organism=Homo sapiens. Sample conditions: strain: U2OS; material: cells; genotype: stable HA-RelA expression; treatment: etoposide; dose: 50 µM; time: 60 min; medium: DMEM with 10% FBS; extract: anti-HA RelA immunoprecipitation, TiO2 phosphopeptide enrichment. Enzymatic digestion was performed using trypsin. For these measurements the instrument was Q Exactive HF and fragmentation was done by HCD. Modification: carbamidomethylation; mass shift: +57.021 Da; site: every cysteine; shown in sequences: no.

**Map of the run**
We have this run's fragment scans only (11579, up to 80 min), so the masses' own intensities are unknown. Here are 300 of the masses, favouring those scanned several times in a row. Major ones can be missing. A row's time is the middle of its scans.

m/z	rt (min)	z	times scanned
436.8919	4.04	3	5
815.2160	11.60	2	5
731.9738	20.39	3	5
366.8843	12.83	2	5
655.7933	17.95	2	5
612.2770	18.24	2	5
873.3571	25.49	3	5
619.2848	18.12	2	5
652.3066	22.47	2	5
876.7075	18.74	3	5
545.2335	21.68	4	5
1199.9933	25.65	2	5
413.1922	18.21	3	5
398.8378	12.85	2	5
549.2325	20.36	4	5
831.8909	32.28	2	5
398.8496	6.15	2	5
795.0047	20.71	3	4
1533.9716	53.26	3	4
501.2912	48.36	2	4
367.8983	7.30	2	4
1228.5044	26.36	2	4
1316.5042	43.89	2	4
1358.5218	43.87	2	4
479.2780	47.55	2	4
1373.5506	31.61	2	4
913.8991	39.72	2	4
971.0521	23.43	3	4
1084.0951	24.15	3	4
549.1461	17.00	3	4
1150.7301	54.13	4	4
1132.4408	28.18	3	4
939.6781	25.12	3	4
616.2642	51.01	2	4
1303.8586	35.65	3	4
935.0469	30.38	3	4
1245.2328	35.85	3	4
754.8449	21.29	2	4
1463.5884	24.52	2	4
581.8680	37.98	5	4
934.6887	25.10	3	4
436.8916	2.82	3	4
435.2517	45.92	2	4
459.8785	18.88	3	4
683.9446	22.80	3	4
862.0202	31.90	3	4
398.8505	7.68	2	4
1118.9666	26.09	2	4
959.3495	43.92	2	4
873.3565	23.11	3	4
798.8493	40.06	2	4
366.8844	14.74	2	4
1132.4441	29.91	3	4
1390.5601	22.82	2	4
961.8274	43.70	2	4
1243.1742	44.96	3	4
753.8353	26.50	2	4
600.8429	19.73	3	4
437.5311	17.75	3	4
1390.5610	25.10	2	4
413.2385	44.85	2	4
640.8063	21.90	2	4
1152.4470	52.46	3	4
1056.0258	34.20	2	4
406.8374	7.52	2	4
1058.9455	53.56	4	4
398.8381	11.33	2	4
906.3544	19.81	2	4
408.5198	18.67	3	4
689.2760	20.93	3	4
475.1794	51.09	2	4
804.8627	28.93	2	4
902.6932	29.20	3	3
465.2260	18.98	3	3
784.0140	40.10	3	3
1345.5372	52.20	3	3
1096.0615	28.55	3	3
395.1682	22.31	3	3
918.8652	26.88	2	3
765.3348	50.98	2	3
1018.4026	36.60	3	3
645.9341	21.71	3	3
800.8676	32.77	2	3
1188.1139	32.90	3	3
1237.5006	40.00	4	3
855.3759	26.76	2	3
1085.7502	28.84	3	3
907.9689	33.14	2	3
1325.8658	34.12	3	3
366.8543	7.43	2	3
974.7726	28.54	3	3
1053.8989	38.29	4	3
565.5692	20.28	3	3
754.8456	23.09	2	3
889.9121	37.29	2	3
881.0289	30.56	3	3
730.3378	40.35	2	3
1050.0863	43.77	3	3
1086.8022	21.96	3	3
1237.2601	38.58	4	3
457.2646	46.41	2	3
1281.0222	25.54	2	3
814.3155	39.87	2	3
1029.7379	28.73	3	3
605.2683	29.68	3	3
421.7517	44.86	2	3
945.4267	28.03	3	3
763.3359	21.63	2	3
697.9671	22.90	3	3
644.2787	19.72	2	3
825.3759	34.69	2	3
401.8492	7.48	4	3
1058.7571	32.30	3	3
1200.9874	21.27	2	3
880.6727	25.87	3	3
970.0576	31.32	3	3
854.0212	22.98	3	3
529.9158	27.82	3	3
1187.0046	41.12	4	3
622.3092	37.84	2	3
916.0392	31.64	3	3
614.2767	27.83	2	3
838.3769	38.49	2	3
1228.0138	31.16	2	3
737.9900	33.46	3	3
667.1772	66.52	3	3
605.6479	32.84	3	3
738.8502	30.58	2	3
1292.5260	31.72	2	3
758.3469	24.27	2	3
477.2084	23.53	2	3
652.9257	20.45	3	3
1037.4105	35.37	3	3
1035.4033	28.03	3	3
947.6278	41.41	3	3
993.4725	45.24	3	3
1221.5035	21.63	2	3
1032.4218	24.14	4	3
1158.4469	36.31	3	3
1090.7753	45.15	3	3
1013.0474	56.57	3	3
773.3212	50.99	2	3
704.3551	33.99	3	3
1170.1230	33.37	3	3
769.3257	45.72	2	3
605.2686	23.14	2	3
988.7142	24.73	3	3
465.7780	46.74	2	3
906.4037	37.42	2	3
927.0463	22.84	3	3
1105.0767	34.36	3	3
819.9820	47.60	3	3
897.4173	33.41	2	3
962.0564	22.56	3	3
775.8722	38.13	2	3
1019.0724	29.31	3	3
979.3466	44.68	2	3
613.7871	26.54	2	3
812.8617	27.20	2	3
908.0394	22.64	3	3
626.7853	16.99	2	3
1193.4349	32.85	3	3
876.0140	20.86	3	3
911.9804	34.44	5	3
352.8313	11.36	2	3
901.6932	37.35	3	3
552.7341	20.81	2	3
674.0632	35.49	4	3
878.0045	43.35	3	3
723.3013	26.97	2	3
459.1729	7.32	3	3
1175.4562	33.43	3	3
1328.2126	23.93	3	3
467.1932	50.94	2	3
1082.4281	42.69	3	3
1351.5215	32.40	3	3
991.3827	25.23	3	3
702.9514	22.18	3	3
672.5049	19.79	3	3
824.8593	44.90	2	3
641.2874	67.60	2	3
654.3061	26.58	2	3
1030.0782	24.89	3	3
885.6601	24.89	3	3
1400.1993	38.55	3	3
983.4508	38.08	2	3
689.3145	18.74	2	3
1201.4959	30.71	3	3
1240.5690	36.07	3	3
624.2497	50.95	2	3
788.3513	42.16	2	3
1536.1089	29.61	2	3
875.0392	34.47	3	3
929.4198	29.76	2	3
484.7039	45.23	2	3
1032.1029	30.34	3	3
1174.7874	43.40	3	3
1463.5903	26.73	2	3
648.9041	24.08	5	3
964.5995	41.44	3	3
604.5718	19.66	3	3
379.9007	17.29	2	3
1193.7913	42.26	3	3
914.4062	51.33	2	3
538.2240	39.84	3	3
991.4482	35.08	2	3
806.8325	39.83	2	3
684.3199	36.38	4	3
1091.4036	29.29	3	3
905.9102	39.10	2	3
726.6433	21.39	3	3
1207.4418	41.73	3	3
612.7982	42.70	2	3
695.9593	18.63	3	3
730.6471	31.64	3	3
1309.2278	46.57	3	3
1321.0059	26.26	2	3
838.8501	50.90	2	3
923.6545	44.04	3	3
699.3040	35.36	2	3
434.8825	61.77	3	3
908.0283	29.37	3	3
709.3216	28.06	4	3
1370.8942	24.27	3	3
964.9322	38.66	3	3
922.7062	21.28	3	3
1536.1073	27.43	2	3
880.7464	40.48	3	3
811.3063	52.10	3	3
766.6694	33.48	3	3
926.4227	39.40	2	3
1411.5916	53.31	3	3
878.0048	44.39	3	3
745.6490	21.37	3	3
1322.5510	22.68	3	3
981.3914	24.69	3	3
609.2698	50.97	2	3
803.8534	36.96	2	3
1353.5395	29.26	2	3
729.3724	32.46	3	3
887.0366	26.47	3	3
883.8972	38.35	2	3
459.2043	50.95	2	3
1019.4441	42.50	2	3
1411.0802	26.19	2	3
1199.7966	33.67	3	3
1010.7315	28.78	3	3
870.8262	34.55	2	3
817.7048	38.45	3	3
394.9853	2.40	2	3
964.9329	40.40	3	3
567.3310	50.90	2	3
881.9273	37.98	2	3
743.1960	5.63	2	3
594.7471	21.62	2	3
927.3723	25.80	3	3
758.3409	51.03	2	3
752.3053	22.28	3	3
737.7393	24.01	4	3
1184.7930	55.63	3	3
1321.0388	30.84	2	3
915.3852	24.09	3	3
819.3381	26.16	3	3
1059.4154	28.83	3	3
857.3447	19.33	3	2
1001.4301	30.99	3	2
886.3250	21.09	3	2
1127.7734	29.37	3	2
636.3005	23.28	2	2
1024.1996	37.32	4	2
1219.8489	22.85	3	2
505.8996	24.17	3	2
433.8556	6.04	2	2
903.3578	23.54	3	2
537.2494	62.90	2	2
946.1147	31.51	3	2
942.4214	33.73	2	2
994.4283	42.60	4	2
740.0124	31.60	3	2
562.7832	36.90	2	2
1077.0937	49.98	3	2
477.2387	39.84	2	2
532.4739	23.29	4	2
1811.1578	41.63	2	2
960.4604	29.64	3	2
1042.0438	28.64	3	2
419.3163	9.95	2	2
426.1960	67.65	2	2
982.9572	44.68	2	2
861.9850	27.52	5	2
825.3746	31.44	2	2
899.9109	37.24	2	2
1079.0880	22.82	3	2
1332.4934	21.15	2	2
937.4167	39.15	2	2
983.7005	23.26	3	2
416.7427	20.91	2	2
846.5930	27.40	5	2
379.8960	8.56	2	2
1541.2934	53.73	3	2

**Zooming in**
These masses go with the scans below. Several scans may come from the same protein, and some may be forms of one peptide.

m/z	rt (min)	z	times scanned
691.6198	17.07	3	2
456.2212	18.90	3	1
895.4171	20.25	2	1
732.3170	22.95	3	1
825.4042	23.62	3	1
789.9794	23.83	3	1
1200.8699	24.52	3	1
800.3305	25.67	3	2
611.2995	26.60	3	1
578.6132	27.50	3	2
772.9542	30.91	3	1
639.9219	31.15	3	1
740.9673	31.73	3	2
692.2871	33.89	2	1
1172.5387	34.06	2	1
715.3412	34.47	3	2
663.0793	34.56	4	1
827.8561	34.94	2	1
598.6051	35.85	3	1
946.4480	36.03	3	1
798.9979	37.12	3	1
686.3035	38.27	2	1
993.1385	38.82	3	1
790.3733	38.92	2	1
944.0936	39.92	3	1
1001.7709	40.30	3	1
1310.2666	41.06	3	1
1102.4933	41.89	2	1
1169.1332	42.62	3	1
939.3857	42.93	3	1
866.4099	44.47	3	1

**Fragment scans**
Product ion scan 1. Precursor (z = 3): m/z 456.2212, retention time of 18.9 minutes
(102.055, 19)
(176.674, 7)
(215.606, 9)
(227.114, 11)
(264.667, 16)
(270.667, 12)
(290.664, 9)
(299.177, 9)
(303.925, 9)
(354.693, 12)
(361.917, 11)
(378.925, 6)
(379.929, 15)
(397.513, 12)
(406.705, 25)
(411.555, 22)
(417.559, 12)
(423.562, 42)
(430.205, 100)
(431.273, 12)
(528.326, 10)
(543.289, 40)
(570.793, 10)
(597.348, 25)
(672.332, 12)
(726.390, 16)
Peptide call: SRADLES[Phospho]PQRK
Confidence: 0.99
What each peak is: y3 431.273, y4 528.326, y4++ 264.667, b4 430.205, b4++ 215.606, b5 543.289, b6 672.332, y5-H3PO4 597.348, y5-H3PO4++ 299.177, y6-H3PO4 726.390, b2-NH3 227.114, parent-H3PO4+++ 423.562, immonium E 102.055

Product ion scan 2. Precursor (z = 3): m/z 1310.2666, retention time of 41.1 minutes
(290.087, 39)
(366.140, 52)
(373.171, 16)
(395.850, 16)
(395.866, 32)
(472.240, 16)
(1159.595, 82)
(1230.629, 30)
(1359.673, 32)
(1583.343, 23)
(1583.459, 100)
Peptide call: VDTGVILEEGELKDDGEDS[Phospho]EMQVEAPSDSSVIAQQK at M+1
Confidence: 0.60
What each peak is: y11 1159.595, y12 1230.629, y13 1359.673, b4 373.171, b5 472.240

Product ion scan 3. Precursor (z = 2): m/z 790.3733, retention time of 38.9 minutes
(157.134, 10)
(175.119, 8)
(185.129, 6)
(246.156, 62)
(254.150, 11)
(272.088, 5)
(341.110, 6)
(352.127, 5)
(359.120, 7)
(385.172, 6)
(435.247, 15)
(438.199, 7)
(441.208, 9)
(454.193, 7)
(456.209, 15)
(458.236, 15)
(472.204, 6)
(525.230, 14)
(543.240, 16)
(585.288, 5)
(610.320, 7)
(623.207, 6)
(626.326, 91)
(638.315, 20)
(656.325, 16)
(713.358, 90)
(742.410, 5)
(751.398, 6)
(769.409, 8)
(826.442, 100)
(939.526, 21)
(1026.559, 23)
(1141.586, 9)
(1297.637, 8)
Peptide call: ALS[Phospho]SDSILSPAPDAR
Confidence: 0.90
Also possible: ALSS[Phospho]DSILSPAPDAR 0.05
What each peak is for the leading candidate: y1 175.119, y2 246.156, y4 458.236, y6 626.326, y7 713.358, y8 826.442, y9 939.526, y10 1026.559, y11 1141.586, b2 185.129, b3 352.127, y4-NH3 441.208, y13-H3PO4 1297.637, b3-H3PO4 254.150, b5-H3PO4 456.209, b6-H3PO4 543.240, b6-H2O 623.207, b7-H3PO4 656.325, b8-H3PO4 769.409, a2 157.134

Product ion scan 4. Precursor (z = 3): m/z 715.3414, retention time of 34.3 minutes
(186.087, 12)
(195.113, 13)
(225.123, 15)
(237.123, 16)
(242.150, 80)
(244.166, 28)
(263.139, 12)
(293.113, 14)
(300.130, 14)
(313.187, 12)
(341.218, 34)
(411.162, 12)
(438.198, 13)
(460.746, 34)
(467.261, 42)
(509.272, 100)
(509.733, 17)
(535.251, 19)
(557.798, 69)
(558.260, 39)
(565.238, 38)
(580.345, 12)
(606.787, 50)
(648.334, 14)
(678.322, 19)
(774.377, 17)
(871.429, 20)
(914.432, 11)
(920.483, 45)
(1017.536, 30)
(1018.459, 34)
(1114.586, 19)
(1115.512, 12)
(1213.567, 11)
Peptide call: LQVYEGGGQPPPQDLPGS[Phospho]PK
Confidence: 0.90
What each peak is: y2 244.166, y3 411.162, y5 565.238, y6 678.322, y9 1018.459, y9++ 509.733, y10 1115.512, y10++ 558.260, y11++ 606.787, b2 242.150, b3 341.218, y3-H3PO4 313.187, y5-H3PO4 467.261, y6-H3PO4 580.345, y9-H3PO4 920.483, y9-H3PO4++ 460.746, y10-H3PO4 1017.536, y10-H3PO4++ 509.272, y11-H3PO4 1114.586, y11-H3PO4++ 557.798, b2-NH3 225.123, b9-H2O 914.432, internal GQ 186.087, internal PP 195.113, internal VY 263.139, internal YE 293.113, internal GGGQ 300.130, internal PPQD 438.198, internal PPPQD 535.251, internal PPPQDL 648.334

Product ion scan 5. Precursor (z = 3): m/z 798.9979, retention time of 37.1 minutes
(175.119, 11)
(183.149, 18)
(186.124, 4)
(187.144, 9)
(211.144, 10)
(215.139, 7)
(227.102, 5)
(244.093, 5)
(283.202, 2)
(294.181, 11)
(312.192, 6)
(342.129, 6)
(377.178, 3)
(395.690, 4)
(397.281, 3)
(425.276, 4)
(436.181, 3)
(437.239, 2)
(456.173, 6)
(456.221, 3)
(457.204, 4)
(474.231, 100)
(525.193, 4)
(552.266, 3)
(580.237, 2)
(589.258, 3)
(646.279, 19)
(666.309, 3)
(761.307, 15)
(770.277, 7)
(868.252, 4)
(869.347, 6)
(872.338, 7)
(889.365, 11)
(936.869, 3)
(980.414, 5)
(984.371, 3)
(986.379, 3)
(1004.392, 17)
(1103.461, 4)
Peptide call: LTPLPEDNS[Phospho]MNVDQDGDPSDR
Confidence: 0.99
What each peak is: y1 175.119, y3 377.178, y4 474.231, y5 589.258, y6 646.279, y7 761.307, y8 889.365, y9 1004.392, y10 1103.461, b2 215.139, b3 312.192, b4 425.276, y4-H2O 456.221, y4-NH3 457.204, y8-NH3 872.338, y8-H2O++ 436.181, y9-H2O 986.379, y17-H3PO4++ 936.869, b3-H2O 294.181, a2 187.144, a4 397.281, internal PL-CO 183.149, internal PL 211.144, internal PE 227.102, internal DQ 244.093, internal PED 342.129, internal PLPE 437.239, internal PEDN 456.173, internal PLPED 552.266, internal PLPEDN 666.309

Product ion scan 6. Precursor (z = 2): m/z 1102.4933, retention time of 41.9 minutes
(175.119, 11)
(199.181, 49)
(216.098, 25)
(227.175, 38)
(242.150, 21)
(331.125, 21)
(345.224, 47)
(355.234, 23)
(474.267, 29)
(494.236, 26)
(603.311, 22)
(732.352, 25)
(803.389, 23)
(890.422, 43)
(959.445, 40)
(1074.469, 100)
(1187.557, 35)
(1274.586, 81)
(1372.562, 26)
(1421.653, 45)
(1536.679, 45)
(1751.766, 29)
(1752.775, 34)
Peptide call: ILQSQDFSLDS[Phospho]SAEEEGLR
Confidence: 0.95
Also possible: ILQSQDFSLDSS[Phospho]AEEEGLR 0.05
What each peak is for the leading candidate: y1 175.119, y3 345.224, y4 474.267, y5 603.311, y6 732.352, y7 803.389, y8 890.422, y12 1372.562, b2 227.175, b3 355.234, y9-H3PO4 959.445, y10-H3PO4 1074.469, y11-H3PO4 1187.557, y12-H3PO4 1274.586, y13-H3PO4 1421.653, y14-H3PO4 1536.679, y16-H3PO4 1751.766, a2 199.181, internal QS 216.098, internal LQ 242.150, internal SQD 331.125, y16-H3PO4 iso1 1752.775

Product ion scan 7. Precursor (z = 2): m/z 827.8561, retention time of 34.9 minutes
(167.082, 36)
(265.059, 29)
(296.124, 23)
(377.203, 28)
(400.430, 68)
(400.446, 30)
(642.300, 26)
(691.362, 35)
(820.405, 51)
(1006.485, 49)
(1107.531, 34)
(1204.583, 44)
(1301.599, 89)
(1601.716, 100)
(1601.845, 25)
Peptide call: GEPS[Phospho]PTWESNITEK
Confidence: 0.90
What each peak is: y3 377.203, y6 691.362, y7 820.405, y8 1006.485, y9 1107.531, y10 1204.583

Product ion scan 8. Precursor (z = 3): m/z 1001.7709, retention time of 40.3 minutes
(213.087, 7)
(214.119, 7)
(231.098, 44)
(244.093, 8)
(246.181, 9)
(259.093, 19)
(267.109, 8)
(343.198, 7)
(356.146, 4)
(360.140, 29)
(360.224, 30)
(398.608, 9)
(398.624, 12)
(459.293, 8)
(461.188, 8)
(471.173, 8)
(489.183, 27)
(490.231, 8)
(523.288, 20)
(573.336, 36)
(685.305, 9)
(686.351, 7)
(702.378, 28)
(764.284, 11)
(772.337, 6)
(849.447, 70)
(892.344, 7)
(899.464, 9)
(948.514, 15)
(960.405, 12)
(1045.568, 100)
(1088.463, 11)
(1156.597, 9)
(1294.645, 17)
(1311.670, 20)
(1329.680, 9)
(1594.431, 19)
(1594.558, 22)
Peptide call: TEEEPVSGSSGSWDQS[Phospho]SQPVFENVNVK
Confidence: 0.35
Also possible: TEEEPVSGSSGSWDQSS[Phospho]QPVFENVNVK 0.30; TEEEPVSGS[Phospho]SGSWDQSSQPVFENVNVK 0.10; TEEEPVSGSS[Phospho]GSWDQSSQPVFENVNVK 0.10
What each peak is for the leading candidate: y2 246.181, y3 360.224, y4 459.293, y5 573.336, y6 702.378, y7 849.447, y8 948.514, y9 1045.568, y9++ 523.288, b2 231.098, b3 360.140, b4 489.183, b6 685.305, b7 772.337, y3-NH3 343.198, y10-NH3 1156.597, y12-H3PO4 1329.680, b2-H2O 213.087, b4-H2O 471.173, a4 461.188, internal NV 214.119, internal DQ 244.093, internal EE 259.093, internal EEP 356.146, internal VFEN 490.231, internal PVFENV 686.351

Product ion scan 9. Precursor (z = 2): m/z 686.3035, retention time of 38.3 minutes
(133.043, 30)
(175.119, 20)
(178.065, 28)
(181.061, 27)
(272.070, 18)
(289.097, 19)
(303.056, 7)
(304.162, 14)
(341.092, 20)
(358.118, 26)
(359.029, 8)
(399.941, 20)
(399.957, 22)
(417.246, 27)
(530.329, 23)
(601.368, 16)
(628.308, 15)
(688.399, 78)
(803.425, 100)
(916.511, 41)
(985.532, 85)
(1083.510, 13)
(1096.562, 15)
Peptide call: CQS[Phospho]LDSALLER
Confidence: 0.99
What each peak is: y1 175.119, y2 304.162, y3 417.246, y4 530.329, y5 601.368, y6 688.399, y7 803.425, y8 916.511, y9 1083.510, b2 289.097, y9-H3PO4 985.532, b2-NH3 272.070, b3-H3PO4 358.118, a1 133.043

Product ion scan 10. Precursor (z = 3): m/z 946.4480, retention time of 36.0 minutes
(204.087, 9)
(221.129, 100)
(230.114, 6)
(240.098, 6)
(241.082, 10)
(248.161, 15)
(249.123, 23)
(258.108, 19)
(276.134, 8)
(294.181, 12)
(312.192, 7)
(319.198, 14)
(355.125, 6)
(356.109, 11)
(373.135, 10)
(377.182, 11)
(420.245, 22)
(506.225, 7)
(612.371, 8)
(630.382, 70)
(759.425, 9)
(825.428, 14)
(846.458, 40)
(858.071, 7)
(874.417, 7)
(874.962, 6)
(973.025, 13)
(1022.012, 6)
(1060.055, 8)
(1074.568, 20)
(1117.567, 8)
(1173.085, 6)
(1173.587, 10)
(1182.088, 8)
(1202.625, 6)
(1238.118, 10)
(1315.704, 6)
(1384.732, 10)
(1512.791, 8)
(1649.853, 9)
Peptide call: TFQEDSSPVVHQS[Phospho]LQEVSEPLTATK
Confidence: 0.99
What each peak is: y2 248.161, y3 319.198, y4 420.245, y6 630.382, y7 759.425, y8 846.458, y10 1074.568, y11 1202.625, y12 1315.704, y15++ 874.417, y18++ 1022.012, b2 249.123, b3 377.182, b4 506.225, y6-H2O 612.371, y13-H3PO4 1384.732, y14-H3PO4 1512.791, y15-H3PO4 1649.853, y15-H3PO4++ 825.428, y16-H3PO4++ 874.962, y18-H3PO4++ 973.025, y20-H3PO4++ 1060.055, y21-H3PO4++ 1117.567, y22-H3PO4++ 1182.088, a2 221.129, internal QE-CO 230.114, internal QE-H2O 240.098, internal QE 258.108, internal FQ 276.134, internal PLT-H2O 294.181, internal PLT 312.192, internal QED-H2O 355.125, internal QED 373.135

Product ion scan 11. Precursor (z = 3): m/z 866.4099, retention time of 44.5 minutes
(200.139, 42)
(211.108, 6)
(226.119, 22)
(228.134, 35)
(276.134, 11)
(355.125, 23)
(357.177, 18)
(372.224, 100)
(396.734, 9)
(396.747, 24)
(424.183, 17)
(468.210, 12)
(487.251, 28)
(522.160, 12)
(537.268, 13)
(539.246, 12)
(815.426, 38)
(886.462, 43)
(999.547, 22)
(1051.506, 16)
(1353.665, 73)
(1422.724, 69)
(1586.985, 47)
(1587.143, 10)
Peptide call: NLESSTGFQIPS[Phospho]QELASQIDPQK
Confidence: 0.85
What each peak is: y3 372.224, y4 487.251, y7 815.426, y8 886.462, y9 999.547, b2 228.134, b3 357.177, y13-H3PO4 1422.724, b2-NH3 211.108, a2 200.139, internal PQ 226.119, internal FQ 276.134, internal PS[Phospho]QE 522.160

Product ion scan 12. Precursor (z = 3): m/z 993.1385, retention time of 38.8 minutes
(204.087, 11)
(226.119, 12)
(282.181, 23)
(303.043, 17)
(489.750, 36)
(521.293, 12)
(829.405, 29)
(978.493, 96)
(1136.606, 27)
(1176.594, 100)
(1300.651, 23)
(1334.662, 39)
Peptide call: no confident match

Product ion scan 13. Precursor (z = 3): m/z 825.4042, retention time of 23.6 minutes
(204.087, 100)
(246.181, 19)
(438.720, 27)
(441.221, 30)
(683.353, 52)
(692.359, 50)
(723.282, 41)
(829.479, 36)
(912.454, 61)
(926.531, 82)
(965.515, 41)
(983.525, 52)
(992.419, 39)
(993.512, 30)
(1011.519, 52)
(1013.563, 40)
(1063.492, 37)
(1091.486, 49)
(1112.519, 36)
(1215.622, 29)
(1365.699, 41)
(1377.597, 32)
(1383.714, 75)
Peptide call: RSS[Phospho]QPSPTAVPASDSPPTKQEVK
Confidence: 0.45
Also possible: RS[Phospho]SQPSPTAVPASDSPPTKQEVK 0.35; RSSQPS[Phospho]PTAVPASDSPPTKQEVK 0.10
What each peak is for the leading candidate: y2 246.181, y7 829.479, y8 926.531, y9 1013.563, y11 1215.622, y13 1383.714, y13++ 692.359, b6 723.282, b9 992.419, b10 1091.486, y13-H2O 1365.699, y13-H2O++ 683.353, b4-H3PO4 441.221, b10-H3PO4 993.512, a10 1063.492

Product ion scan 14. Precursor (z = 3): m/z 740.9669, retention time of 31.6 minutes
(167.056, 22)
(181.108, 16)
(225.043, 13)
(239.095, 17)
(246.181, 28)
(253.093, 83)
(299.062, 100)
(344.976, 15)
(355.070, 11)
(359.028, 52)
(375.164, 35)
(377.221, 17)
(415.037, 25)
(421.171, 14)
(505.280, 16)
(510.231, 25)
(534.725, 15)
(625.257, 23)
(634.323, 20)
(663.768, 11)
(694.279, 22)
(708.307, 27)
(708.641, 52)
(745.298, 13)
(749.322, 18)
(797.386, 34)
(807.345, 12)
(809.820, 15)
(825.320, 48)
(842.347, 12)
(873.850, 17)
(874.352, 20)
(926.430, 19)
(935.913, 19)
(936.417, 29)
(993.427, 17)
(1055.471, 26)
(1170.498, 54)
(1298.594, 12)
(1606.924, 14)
Peptide call: HDSGLDS[Phospho]MKDEEYEQMVK
Confidence: 0.99
What each peak is: y2 246.181, y3 377.221, y4 505.280, y5 634.323, y6 797.386, y7 926.430, y8 1055.471, y9 1170.498, y10 1298.594, b2 253.093, b5 510.231, b6 625.257, y13-H3PO4++ 807.345, y16-H3PO4++ 935.913, y17-H3PO4++ 993.427, b7-H3PO4 694.279, b8-H3PO4 825.320, b10-H3PO4++ 534.725, b12-H3PO4++ 663.768, b13-H3PO4++ 745.298, b14-H3PO4++ 809.820, b15-H3PO4++ 873.850, parent-H3PO4+++ 708.307, internal YEQ 421.171, parent-H3PO4+++ iso1 708.641, b15-H3PO4++ iso1 874.352, y16-H3PO4++ iso1 936.417

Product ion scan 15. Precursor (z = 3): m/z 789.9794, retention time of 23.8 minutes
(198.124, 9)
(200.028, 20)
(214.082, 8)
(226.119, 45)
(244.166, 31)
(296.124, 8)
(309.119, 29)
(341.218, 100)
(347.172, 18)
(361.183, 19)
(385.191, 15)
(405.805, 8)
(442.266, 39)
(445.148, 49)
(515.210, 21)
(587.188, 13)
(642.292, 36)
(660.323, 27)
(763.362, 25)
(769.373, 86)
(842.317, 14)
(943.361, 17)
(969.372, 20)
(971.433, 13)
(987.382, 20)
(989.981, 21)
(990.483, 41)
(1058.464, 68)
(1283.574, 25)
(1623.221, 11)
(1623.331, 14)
Peptide call: SSGSSGCPS[Phospho]PTPQSSDPDDTPPK
Confidence: 0.50
Also possible: S[Phospho]SGSSGCPSPTPQSSDPDDTPPK 0.10; SS[Phospho]GSSGCPSPTPQSSDPDDTPPK 0.10; SSGSS[Phospho]GCPSPTPQSSDPDDTPPK 0.10
What each peak is for the leading candidate: y2 244.166, y3 341.218, y4 442.266, y7 769.373, y7++ 385.191, y9 971.433, y10 1058.464, y12 1283.574, y12++ 642.292, b3-H2O 214.082, b11-H3PO4 987.382, internal PQ-CO 198.124, internal PQ 226.119, internal PQSSD 515.210

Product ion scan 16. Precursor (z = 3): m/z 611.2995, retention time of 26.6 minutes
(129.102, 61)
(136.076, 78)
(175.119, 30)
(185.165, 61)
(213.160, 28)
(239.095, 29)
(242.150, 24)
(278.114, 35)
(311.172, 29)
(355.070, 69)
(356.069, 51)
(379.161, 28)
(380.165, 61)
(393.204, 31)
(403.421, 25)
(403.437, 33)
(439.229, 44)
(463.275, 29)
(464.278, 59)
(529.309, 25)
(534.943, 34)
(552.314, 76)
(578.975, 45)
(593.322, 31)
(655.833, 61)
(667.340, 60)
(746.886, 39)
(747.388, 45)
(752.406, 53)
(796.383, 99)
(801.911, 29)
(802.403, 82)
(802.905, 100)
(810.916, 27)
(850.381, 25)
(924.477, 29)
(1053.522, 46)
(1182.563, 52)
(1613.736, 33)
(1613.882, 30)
Peptide call: IQS[Phospho]IKEEKEDITYR
Confidence: 0.99
What each peak is: y1 175.119, y3 439.229, y4 552.314, y5 667.340, y6 796.383, y7 924.477, y8 1053.522, y9 1182.563, y10++ 655.833, b2 242.150, y12-H3PO4++ 746.886, y13-H3PO4++ 810.916, b3-H3PO4 311.172, immonium Y 136.076, y12-H3PO4++ iso1 747.388

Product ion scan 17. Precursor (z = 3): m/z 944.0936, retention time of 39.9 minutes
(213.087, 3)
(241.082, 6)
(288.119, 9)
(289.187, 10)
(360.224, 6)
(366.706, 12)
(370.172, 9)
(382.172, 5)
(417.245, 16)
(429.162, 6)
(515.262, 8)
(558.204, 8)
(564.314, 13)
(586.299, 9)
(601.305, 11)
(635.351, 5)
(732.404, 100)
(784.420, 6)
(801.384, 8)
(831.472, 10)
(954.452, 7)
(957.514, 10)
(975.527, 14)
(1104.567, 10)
Peptide call: unassigned

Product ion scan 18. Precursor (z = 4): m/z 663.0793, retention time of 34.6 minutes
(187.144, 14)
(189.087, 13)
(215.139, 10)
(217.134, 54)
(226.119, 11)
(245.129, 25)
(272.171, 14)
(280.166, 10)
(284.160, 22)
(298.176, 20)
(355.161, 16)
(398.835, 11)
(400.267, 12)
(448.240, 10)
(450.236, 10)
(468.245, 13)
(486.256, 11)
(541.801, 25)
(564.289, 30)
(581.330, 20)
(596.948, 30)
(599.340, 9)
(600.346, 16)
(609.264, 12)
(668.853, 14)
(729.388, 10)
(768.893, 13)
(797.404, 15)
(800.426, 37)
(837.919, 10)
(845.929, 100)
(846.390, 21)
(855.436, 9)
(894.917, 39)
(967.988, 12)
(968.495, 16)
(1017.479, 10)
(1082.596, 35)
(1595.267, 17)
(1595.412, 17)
Peptide call: STLTTLPFPGAEANS[Phospho]PGKAEAEKPR
Confidence: 0.99
What each peak is: y2 272.171, y3 400.267, y5 600.346, y6 729.388, y7 800.426, y10 1082.596, y10++ 541.801, y16++ 846.390, y17++ 894.917, y17+++ 596.948, b2 189.087, y13-H3PO4++ 668.853, y15-H3PO4++ 768.893, y16-H3PO4++ 797.404, y17-H3PO4++ 845.929, y19-H3PO4++ 967.988, b3-H2O 284.160, b5-H2O 486.256, b6-H2O 599.340, internal TL-CO 187.144, internal TL 215.139, internal PF-CO 217.134, internal PGA 226.119, internal PF 245.129, internal PGAE 355.161, y19-H3PO4++ iso1 968.495

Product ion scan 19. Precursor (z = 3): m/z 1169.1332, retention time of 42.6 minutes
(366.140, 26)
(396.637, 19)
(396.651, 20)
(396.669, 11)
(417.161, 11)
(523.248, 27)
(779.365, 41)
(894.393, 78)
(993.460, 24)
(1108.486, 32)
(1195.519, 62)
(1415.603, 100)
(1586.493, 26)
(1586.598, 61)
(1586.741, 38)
Peptide call: ATEDFLGSSSGYSSEDDY[Phospho]VGYSDVDQQSSSSR
Confidence: 0.20
Also possible: ATEDFLGSSSGY[Phospho]SSEDDYVGYSDVDQQSSSSR 0.15; ATEDFLGS[Phospho]SSGYSSEDDYVGYSDVDQQSSSSR 0.10; ATEDFLGSS[Phospho]SGYSSEDDYVGYSDVDQQSSSSR 0.10
What each peak is for the leading candidate: y5 523.248, y7 779.365, y8 894.393, y9 993.460, y10 1108.486, y11 1195.519, y13 1415.603, b4 417.161

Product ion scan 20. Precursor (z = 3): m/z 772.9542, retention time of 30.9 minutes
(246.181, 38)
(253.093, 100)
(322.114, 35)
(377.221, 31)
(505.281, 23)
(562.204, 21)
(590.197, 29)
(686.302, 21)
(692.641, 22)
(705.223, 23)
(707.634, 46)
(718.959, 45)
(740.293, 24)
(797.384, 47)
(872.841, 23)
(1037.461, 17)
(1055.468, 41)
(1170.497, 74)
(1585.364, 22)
Compared with scan 14, this peptide measures about 95.96 Da heavier. The peaks in common include scan 14's b2, y2, y3, y4, y6, y8 and y9.
Peptide call: HDS[Phospho]GLDS[Phospho]M[Oxidation]KDEEYEQMVK
Confidence: 0.99
What each peak is: y2 246.181, y3 377.221, y4 505.281, y6 797.384, y8 1055.468, y9 1170.497, b2 253.093, b5 590.197, b6 705.223, y8-H2O 1037.461, b3-H3PO4 322.114, a5 562.204, parent-H3PO4+++ 740.293

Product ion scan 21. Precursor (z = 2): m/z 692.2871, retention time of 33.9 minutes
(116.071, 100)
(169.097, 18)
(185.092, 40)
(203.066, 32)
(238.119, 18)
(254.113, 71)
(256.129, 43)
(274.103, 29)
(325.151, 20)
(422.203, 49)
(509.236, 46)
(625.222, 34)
Peptide call: SDASSPTISPASS[Phospho]P
Confidence: 0.60
Also possible: SDASSPTIS[Phospho]PASSP 0.25
What each peak is for the leading candidate: y1 116.071, y6 625.222, b2 203.066, b3 274.103, y2-H3PO4 185.092, internal PA 169.097, internal SPA-H2O 238.119, internal SPA 256.129

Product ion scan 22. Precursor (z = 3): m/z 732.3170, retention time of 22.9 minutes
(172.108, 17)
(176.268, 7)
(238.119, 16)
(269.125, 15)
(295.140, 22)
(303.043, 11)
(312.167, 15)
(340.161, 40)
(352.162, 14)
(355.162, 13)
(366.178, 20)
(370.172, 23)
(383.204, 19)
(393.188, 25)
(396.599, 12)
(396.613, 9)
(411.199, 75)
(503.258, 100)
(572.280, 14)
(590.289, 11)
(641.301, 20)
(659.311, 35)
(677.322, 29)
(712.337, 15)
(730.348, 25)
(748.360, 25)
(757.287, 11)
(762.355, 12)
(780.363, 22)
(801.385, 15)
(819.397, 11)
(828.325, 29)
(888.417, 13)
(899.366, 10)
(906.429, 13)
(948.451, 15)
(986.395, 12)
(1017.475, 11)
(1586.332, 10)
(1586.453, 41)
Peptide call: GGPGAAPGGASPASSSSAASS[Phospho]PSSGR
Confidence: 0.60
Also possible: GGPGAAPGGASPASSSSAAS[Phospho]SPSSGR 0.30
What each peak is for the leading candidate: y5 503.258, y7 757.287, y8 828.325, y9 899.366, y10 986.395, b4 269.125, b5 340.161, b6 411.199, b11 780.363, b13 948.451, y6-H3PO4 572.280, y7-H3PO4 659.311, y8-H3PO4 730.348, y9-H3PO4 801.385, y10-H3PO4 888.417, b6-H2O 393.188, b11-H2O 762.355, b14-H2O 1017.475, a5 312.167, a6 383.204, internal PGGAS 370.172

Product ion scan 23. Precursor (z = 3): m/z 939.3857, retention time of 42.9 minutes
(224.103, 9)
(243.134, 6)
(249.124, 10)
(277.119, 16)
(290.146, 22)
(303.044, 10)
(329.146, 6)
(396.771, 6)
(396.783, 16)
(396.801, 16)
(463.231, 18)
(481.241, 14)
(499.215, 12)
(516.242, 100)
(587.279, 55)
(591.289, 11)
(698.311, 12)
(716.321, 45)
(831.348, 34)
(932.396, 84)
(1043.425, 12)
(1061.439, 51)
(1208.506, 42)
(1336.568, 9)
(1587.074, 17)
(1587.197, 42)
Peptide call: GSS[Phospho]PGIQDTLEAEDGAFETDEAPEDR
Confidence: 0.65
Also possible: GS[Phospho]SPGIQDTLEAEDGAFETDEAPEDR 0.15; GSSPGIQDT[Phospho]LEAEDGAFETDEAPEDR 0.10
What each peak is for the leading candidate: y2 290.146, y4 516.242, y5 587.279, y6 716.321, y7 831.348, y8 932.396, y9 1061.439, y10 1208.506, y12 1336.568, y4-NH3 499.215, y6-H2O 698.311, y9-H2O 1043.425, b6-H3PO4 481.241, internal LE 243.134, internal FE-CO 249.124, internal FE 277.119

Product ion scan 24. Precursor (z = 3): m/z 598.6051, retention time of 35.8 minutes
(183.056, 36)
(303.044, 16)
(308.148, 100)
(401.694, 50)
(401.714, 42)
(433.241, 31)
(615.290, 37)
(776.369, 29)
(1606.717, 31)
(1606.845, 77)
Peptide call: unassigned

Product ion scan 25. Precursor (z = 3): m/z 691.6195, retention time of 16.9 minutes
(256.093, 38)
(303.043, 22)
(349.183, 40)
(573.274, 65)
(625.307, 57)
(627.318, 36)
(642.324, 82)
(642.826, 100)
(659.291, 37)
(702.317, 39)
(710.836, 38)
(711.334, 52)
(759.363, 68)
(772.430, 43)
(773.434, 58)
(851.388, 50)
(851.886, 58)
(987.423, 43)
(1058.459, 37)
Peptide call: GSEDS[Phospho]PPKHAGNNESHSSR
Confidence: 0.85
What each peak is: y3 349.183, y5 573.274, y6 702.317, y9 987.423, y10 1058.459, y13++ 710.836, y14++ 759.363, y16-H3PO4++ 851.388, b3-H2O 256.093, y13++ iso1 711.334, y16-H3PO4++ iso1 851.886

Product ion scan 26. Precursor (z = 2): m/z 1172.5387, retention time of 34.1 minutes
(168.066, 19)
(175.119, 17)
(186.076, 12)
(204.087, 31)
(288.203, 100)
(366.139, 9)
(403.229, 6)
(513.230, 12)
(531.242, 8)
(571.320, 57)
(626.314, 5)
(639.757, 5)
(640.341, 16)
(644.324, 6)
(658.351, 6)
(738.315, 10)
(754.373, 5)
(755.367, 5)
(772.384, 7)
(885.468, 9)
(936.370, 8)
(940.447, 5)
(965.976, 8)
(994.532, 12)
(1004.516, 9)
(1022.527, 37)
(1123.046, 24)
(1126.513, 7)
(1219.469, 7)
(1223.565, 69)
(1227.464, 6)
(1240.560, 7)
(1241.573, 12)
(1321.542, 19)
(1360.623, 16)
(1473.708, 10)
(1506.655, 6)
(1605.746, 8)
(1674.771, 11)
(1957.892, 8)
Peptide call: none found

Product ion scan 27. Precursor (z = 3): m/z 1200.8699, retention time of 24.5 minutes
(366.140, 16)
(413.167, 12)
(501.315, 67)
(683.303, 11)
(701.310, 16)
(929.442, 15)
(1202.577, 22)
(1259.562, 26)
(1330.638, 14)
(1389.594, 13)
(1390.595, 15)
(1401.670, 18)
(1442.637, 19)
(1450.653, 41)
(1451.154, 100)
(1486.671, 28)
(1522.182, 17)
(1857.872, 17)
Peptide call: no reliable match

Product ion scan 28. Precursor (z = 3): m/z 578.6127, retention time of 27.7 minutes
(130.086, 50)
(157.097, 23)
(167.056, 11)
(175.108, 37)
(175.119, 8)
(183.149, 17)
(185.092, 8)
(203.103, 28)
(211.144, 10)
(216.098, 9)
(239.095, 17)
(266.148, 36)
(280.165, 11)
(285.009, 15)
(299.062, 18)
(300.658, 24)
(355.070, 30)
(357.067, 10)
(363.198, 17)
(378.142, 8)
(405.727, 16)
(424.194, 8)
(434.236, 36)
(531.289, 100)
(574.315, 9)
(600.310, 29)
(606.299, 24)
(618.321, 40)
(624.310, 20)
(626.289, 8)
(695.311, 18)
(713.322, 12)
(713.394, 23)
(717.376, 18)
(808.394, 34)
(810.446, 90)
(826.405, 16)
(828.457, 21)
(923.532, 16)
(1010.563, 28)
Peptide call: TTSQAHSLPLS[Phospho]PASTR
Confidence: 0.99
What each peak is: y1 175.119, y3 363.198, y4 434.236, y5 531.289, y5++ 266.148, b2 203.103, b6 626.289, b7 713.322, b8 826.405, y6-H3PO4 600.310, y6-H3PO4++ 300.658, y7-H3PO4 713.394, y8-H3PO4 810.446, y8-H3PO4++ 405.727, y9-H3PO4 923.532, y10-H3PO4 1010.563, y11-H3PO4++ 574.315, y14-H3PO4++ 717.376, b2-H2O 185.092, b7-H2O 695.311, b8-H2O 808.394, a2 175.108, internal LP-CO 183.149, internal LP 211.144, internal SQ 216.098, internal PLS[Phospho] 378.142, internal SQAH 424.194

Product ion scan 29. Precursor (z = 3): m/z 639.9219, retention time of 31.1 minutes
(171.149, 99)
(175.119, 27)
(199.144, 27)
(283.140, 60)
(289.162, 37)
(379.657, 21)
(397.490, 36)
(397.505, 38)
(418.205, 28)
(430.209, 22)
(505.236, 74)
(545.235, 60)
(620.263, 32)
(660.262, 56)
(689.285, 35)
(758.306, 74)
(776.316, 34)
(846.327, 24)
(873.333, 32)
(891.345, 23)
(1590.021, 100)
Peptide call: VVPGQFDDADSS[Phospho]DSENR
Confidence: 0.80
Also possible: VVPGQFDDADS[Phospho]SDSENR 0.15
What each peak is for the leading candidate: y1 175.119, y2 289.162, y3 418.205, y4 505.236, y5 620.263, b2 199.144, y6-H3PO4 689.285, y7-H3PO4 776.316, y8-H3PO4 891.345, a2 171.149, internal PGQ 283.140, internal PGQF 430.209, internal PGQFD 545.235, internal PGQFDD 660.262

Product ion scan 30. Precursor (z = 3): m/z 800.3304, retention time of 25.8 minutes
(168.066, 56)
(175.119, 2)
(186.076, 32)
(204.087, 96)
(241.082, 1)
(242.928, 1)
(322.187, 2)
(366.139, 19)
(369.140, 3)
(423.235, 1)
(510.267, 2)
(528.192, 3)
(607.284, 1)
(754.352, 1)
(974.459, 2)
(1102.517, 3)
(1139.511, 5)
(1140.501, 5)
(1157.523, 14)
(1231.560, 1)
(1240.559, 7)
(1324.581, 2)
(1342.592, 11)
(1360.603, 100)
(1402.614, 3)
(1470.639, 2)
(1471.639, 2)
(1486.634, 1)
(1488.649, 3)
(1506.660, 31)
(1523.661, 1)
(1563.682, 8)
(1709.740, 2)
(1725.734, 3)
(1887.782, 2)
Peptide call: not identified

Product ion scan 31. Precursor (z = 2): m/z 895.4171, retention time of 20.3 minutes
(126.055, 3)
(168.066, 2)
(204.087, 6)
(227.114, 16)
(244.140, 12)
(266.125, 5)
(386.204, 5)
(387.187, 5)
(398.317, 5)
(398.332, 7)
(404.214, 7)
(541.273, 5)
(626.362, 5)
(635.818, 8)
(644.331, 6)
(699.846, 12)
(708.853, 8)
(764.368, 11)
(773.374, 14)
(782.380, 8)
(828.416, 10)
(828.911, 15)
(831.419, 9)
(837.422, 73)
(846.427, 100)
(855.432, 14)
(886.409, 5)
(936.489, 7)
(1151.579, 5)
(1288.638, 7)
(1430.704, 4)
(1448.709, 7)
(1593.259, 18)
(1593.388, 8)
Peptide call: SRPLATGPSS[Phospho]QSHQEK
Confidence: 0.40
Also possible: SRPLATGPS[Phospho]SQSHQEK 0.30; SRPLATGPSSQS[Phospho]HQEK 0.15
What each peak is for the leading candidate: y3 404.214, y4 541.273, b2 244.140, b6 626.362, y3-H2O 386.204, y3-NH3 387.187, y14-H3PO4 1448.709, b2-NH3 227.114, b10-H3PO4 936.489, b12-H3PO4 1151.579, b13-H3PO4 1288.638, b14-H3PO4++ 708.853, b15-H3PO4++ 773.374, parent-H3PO4++ 846.427, parent-H2O++ 886.409, internal HQ 266.125

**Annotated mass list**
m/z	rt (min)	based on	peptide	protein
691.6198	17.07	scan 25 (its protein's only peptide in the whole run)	GSEDS[Phospho]PPKHAGNNESHSSR	PTDSS1 (rests on one peptide)
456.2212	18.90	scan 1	SRADLES[Phospho]PQRK	KLF13
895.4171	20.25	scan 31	SRPLATGPSS[Phospho]QSHQEK (site uncertain)	UIMC1
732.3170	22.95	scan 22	GGPGAAPGGASPASSSSAASS[Phospho]PSSGR (site uncertain)	KLF16
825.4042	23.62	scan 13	RSS[Phospho]QPSPTAVPASDSPPTKQEVK (site uncertain)	MAP7D1
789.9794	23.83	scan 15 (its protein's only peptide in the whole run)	SSGSSGCPS[Phospho]PTPQSSDPDDTPPK (uncertain)	CBX6, if the peptide is right (rests on one peptide)
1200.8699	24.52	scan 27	unknown	-
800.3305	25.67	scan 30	unknown	-
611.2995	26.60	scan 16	IQS[Phospho]IKEEKEDITYR	MYO9B
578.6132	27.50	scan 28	TTSQAHSLPLS[Phospho]PASTR	NFKB1
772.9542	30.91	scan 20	HDS[Phospho]GLDS[Phospho]M[Oxidation]KDEEYEQMVK	NFKBIA
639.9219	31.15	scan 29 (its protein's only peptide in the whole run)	VVPGQFDDADSS[Phospho]DSENR (site uncertain)	RIOK1 (rests on one peptide)
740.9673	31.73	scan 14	HDSGLDS[Phospho]MKDEEYEQMVK	NFKBIA
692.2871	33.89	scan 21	SDASSPTISPASS[Phospho]P (site uncertain)	KLF13
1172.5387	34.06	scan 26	unknown	-
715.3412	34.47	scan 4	LQVYEGGGQPPPQDLPGS[Phospho]PK	KIF18B
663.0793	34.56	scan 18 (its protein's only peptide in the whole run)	STLTTLPFPGAEANS[Phospho]PGKAEAEKPR	MACIR (rests on one peptide)
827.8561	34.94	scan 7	GEPS[Phospho]PTWESNITEK	SETD5
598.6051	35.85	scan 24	unknown	-
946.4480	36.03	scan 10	TFQEDSSPVVHQS[Phospho]LQEVSEPLTATK	PTPN14
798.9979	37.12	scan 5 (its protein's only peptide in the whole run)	LTPLPEDNS[Phospho]MNVDQDGDPSDR	PRKDC (rests on one peptide)
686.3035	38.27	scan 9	CQS[Phospho]LDSALLER	MAP3K8
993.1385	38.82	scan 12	unknown	-
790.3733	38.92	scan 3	ALS[Phospho]SDSILSPAPDAR (site uncertain)	MISP
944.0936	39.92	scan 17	unknown	-
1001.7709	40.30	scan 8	TEEEPVSGSSGSWDQS[Phospho]SQPVFENVNVK (site uncertain)	UIMC1
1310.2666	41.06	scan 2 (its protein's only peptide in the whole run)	VDTGVILEEGELKDDGEDS[Phospho]EMQVEAPSDSSVIAQQK at M+1 (uncertain)	CPSF2, if the peptide is right (rests on one peptide)
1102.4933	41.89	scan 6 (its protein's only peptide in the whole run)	ILQSQDFSLDS[Phospho]SAEEEGLR (site uncertain)	EEIG2 (rests on one peptide)
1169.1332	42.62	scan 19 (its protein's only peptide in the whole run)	ATEDFLGSSSGYSSEDDY[Phospho]VGYSDVDQQSSSSR (only a guess)	SUN2, if the peptide is right (rests on one peptide)
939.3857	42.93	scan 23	GSS[Phospho]PGIQDTLEAEDGAFETDEAPEDR (site uncertain)	WDR3
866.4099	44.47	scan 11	NLESSTGFQIPS[Phospho]QELASQIDPQK	ZNF281

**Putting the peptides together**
- Scans 1 and 21: 2 peptides of Krueppel-like factor 13 (KLF13, Q9Y2Y9). These scans cover residues 156-166 and 275-288 of its 288 residues.
- Scans 8 and 31: 2 peptides of BRCA1-A complex subunit RAP80 (UIMC1, Q96RL1). These scans cover residues 131-146 and 189-215 of its 719 residues.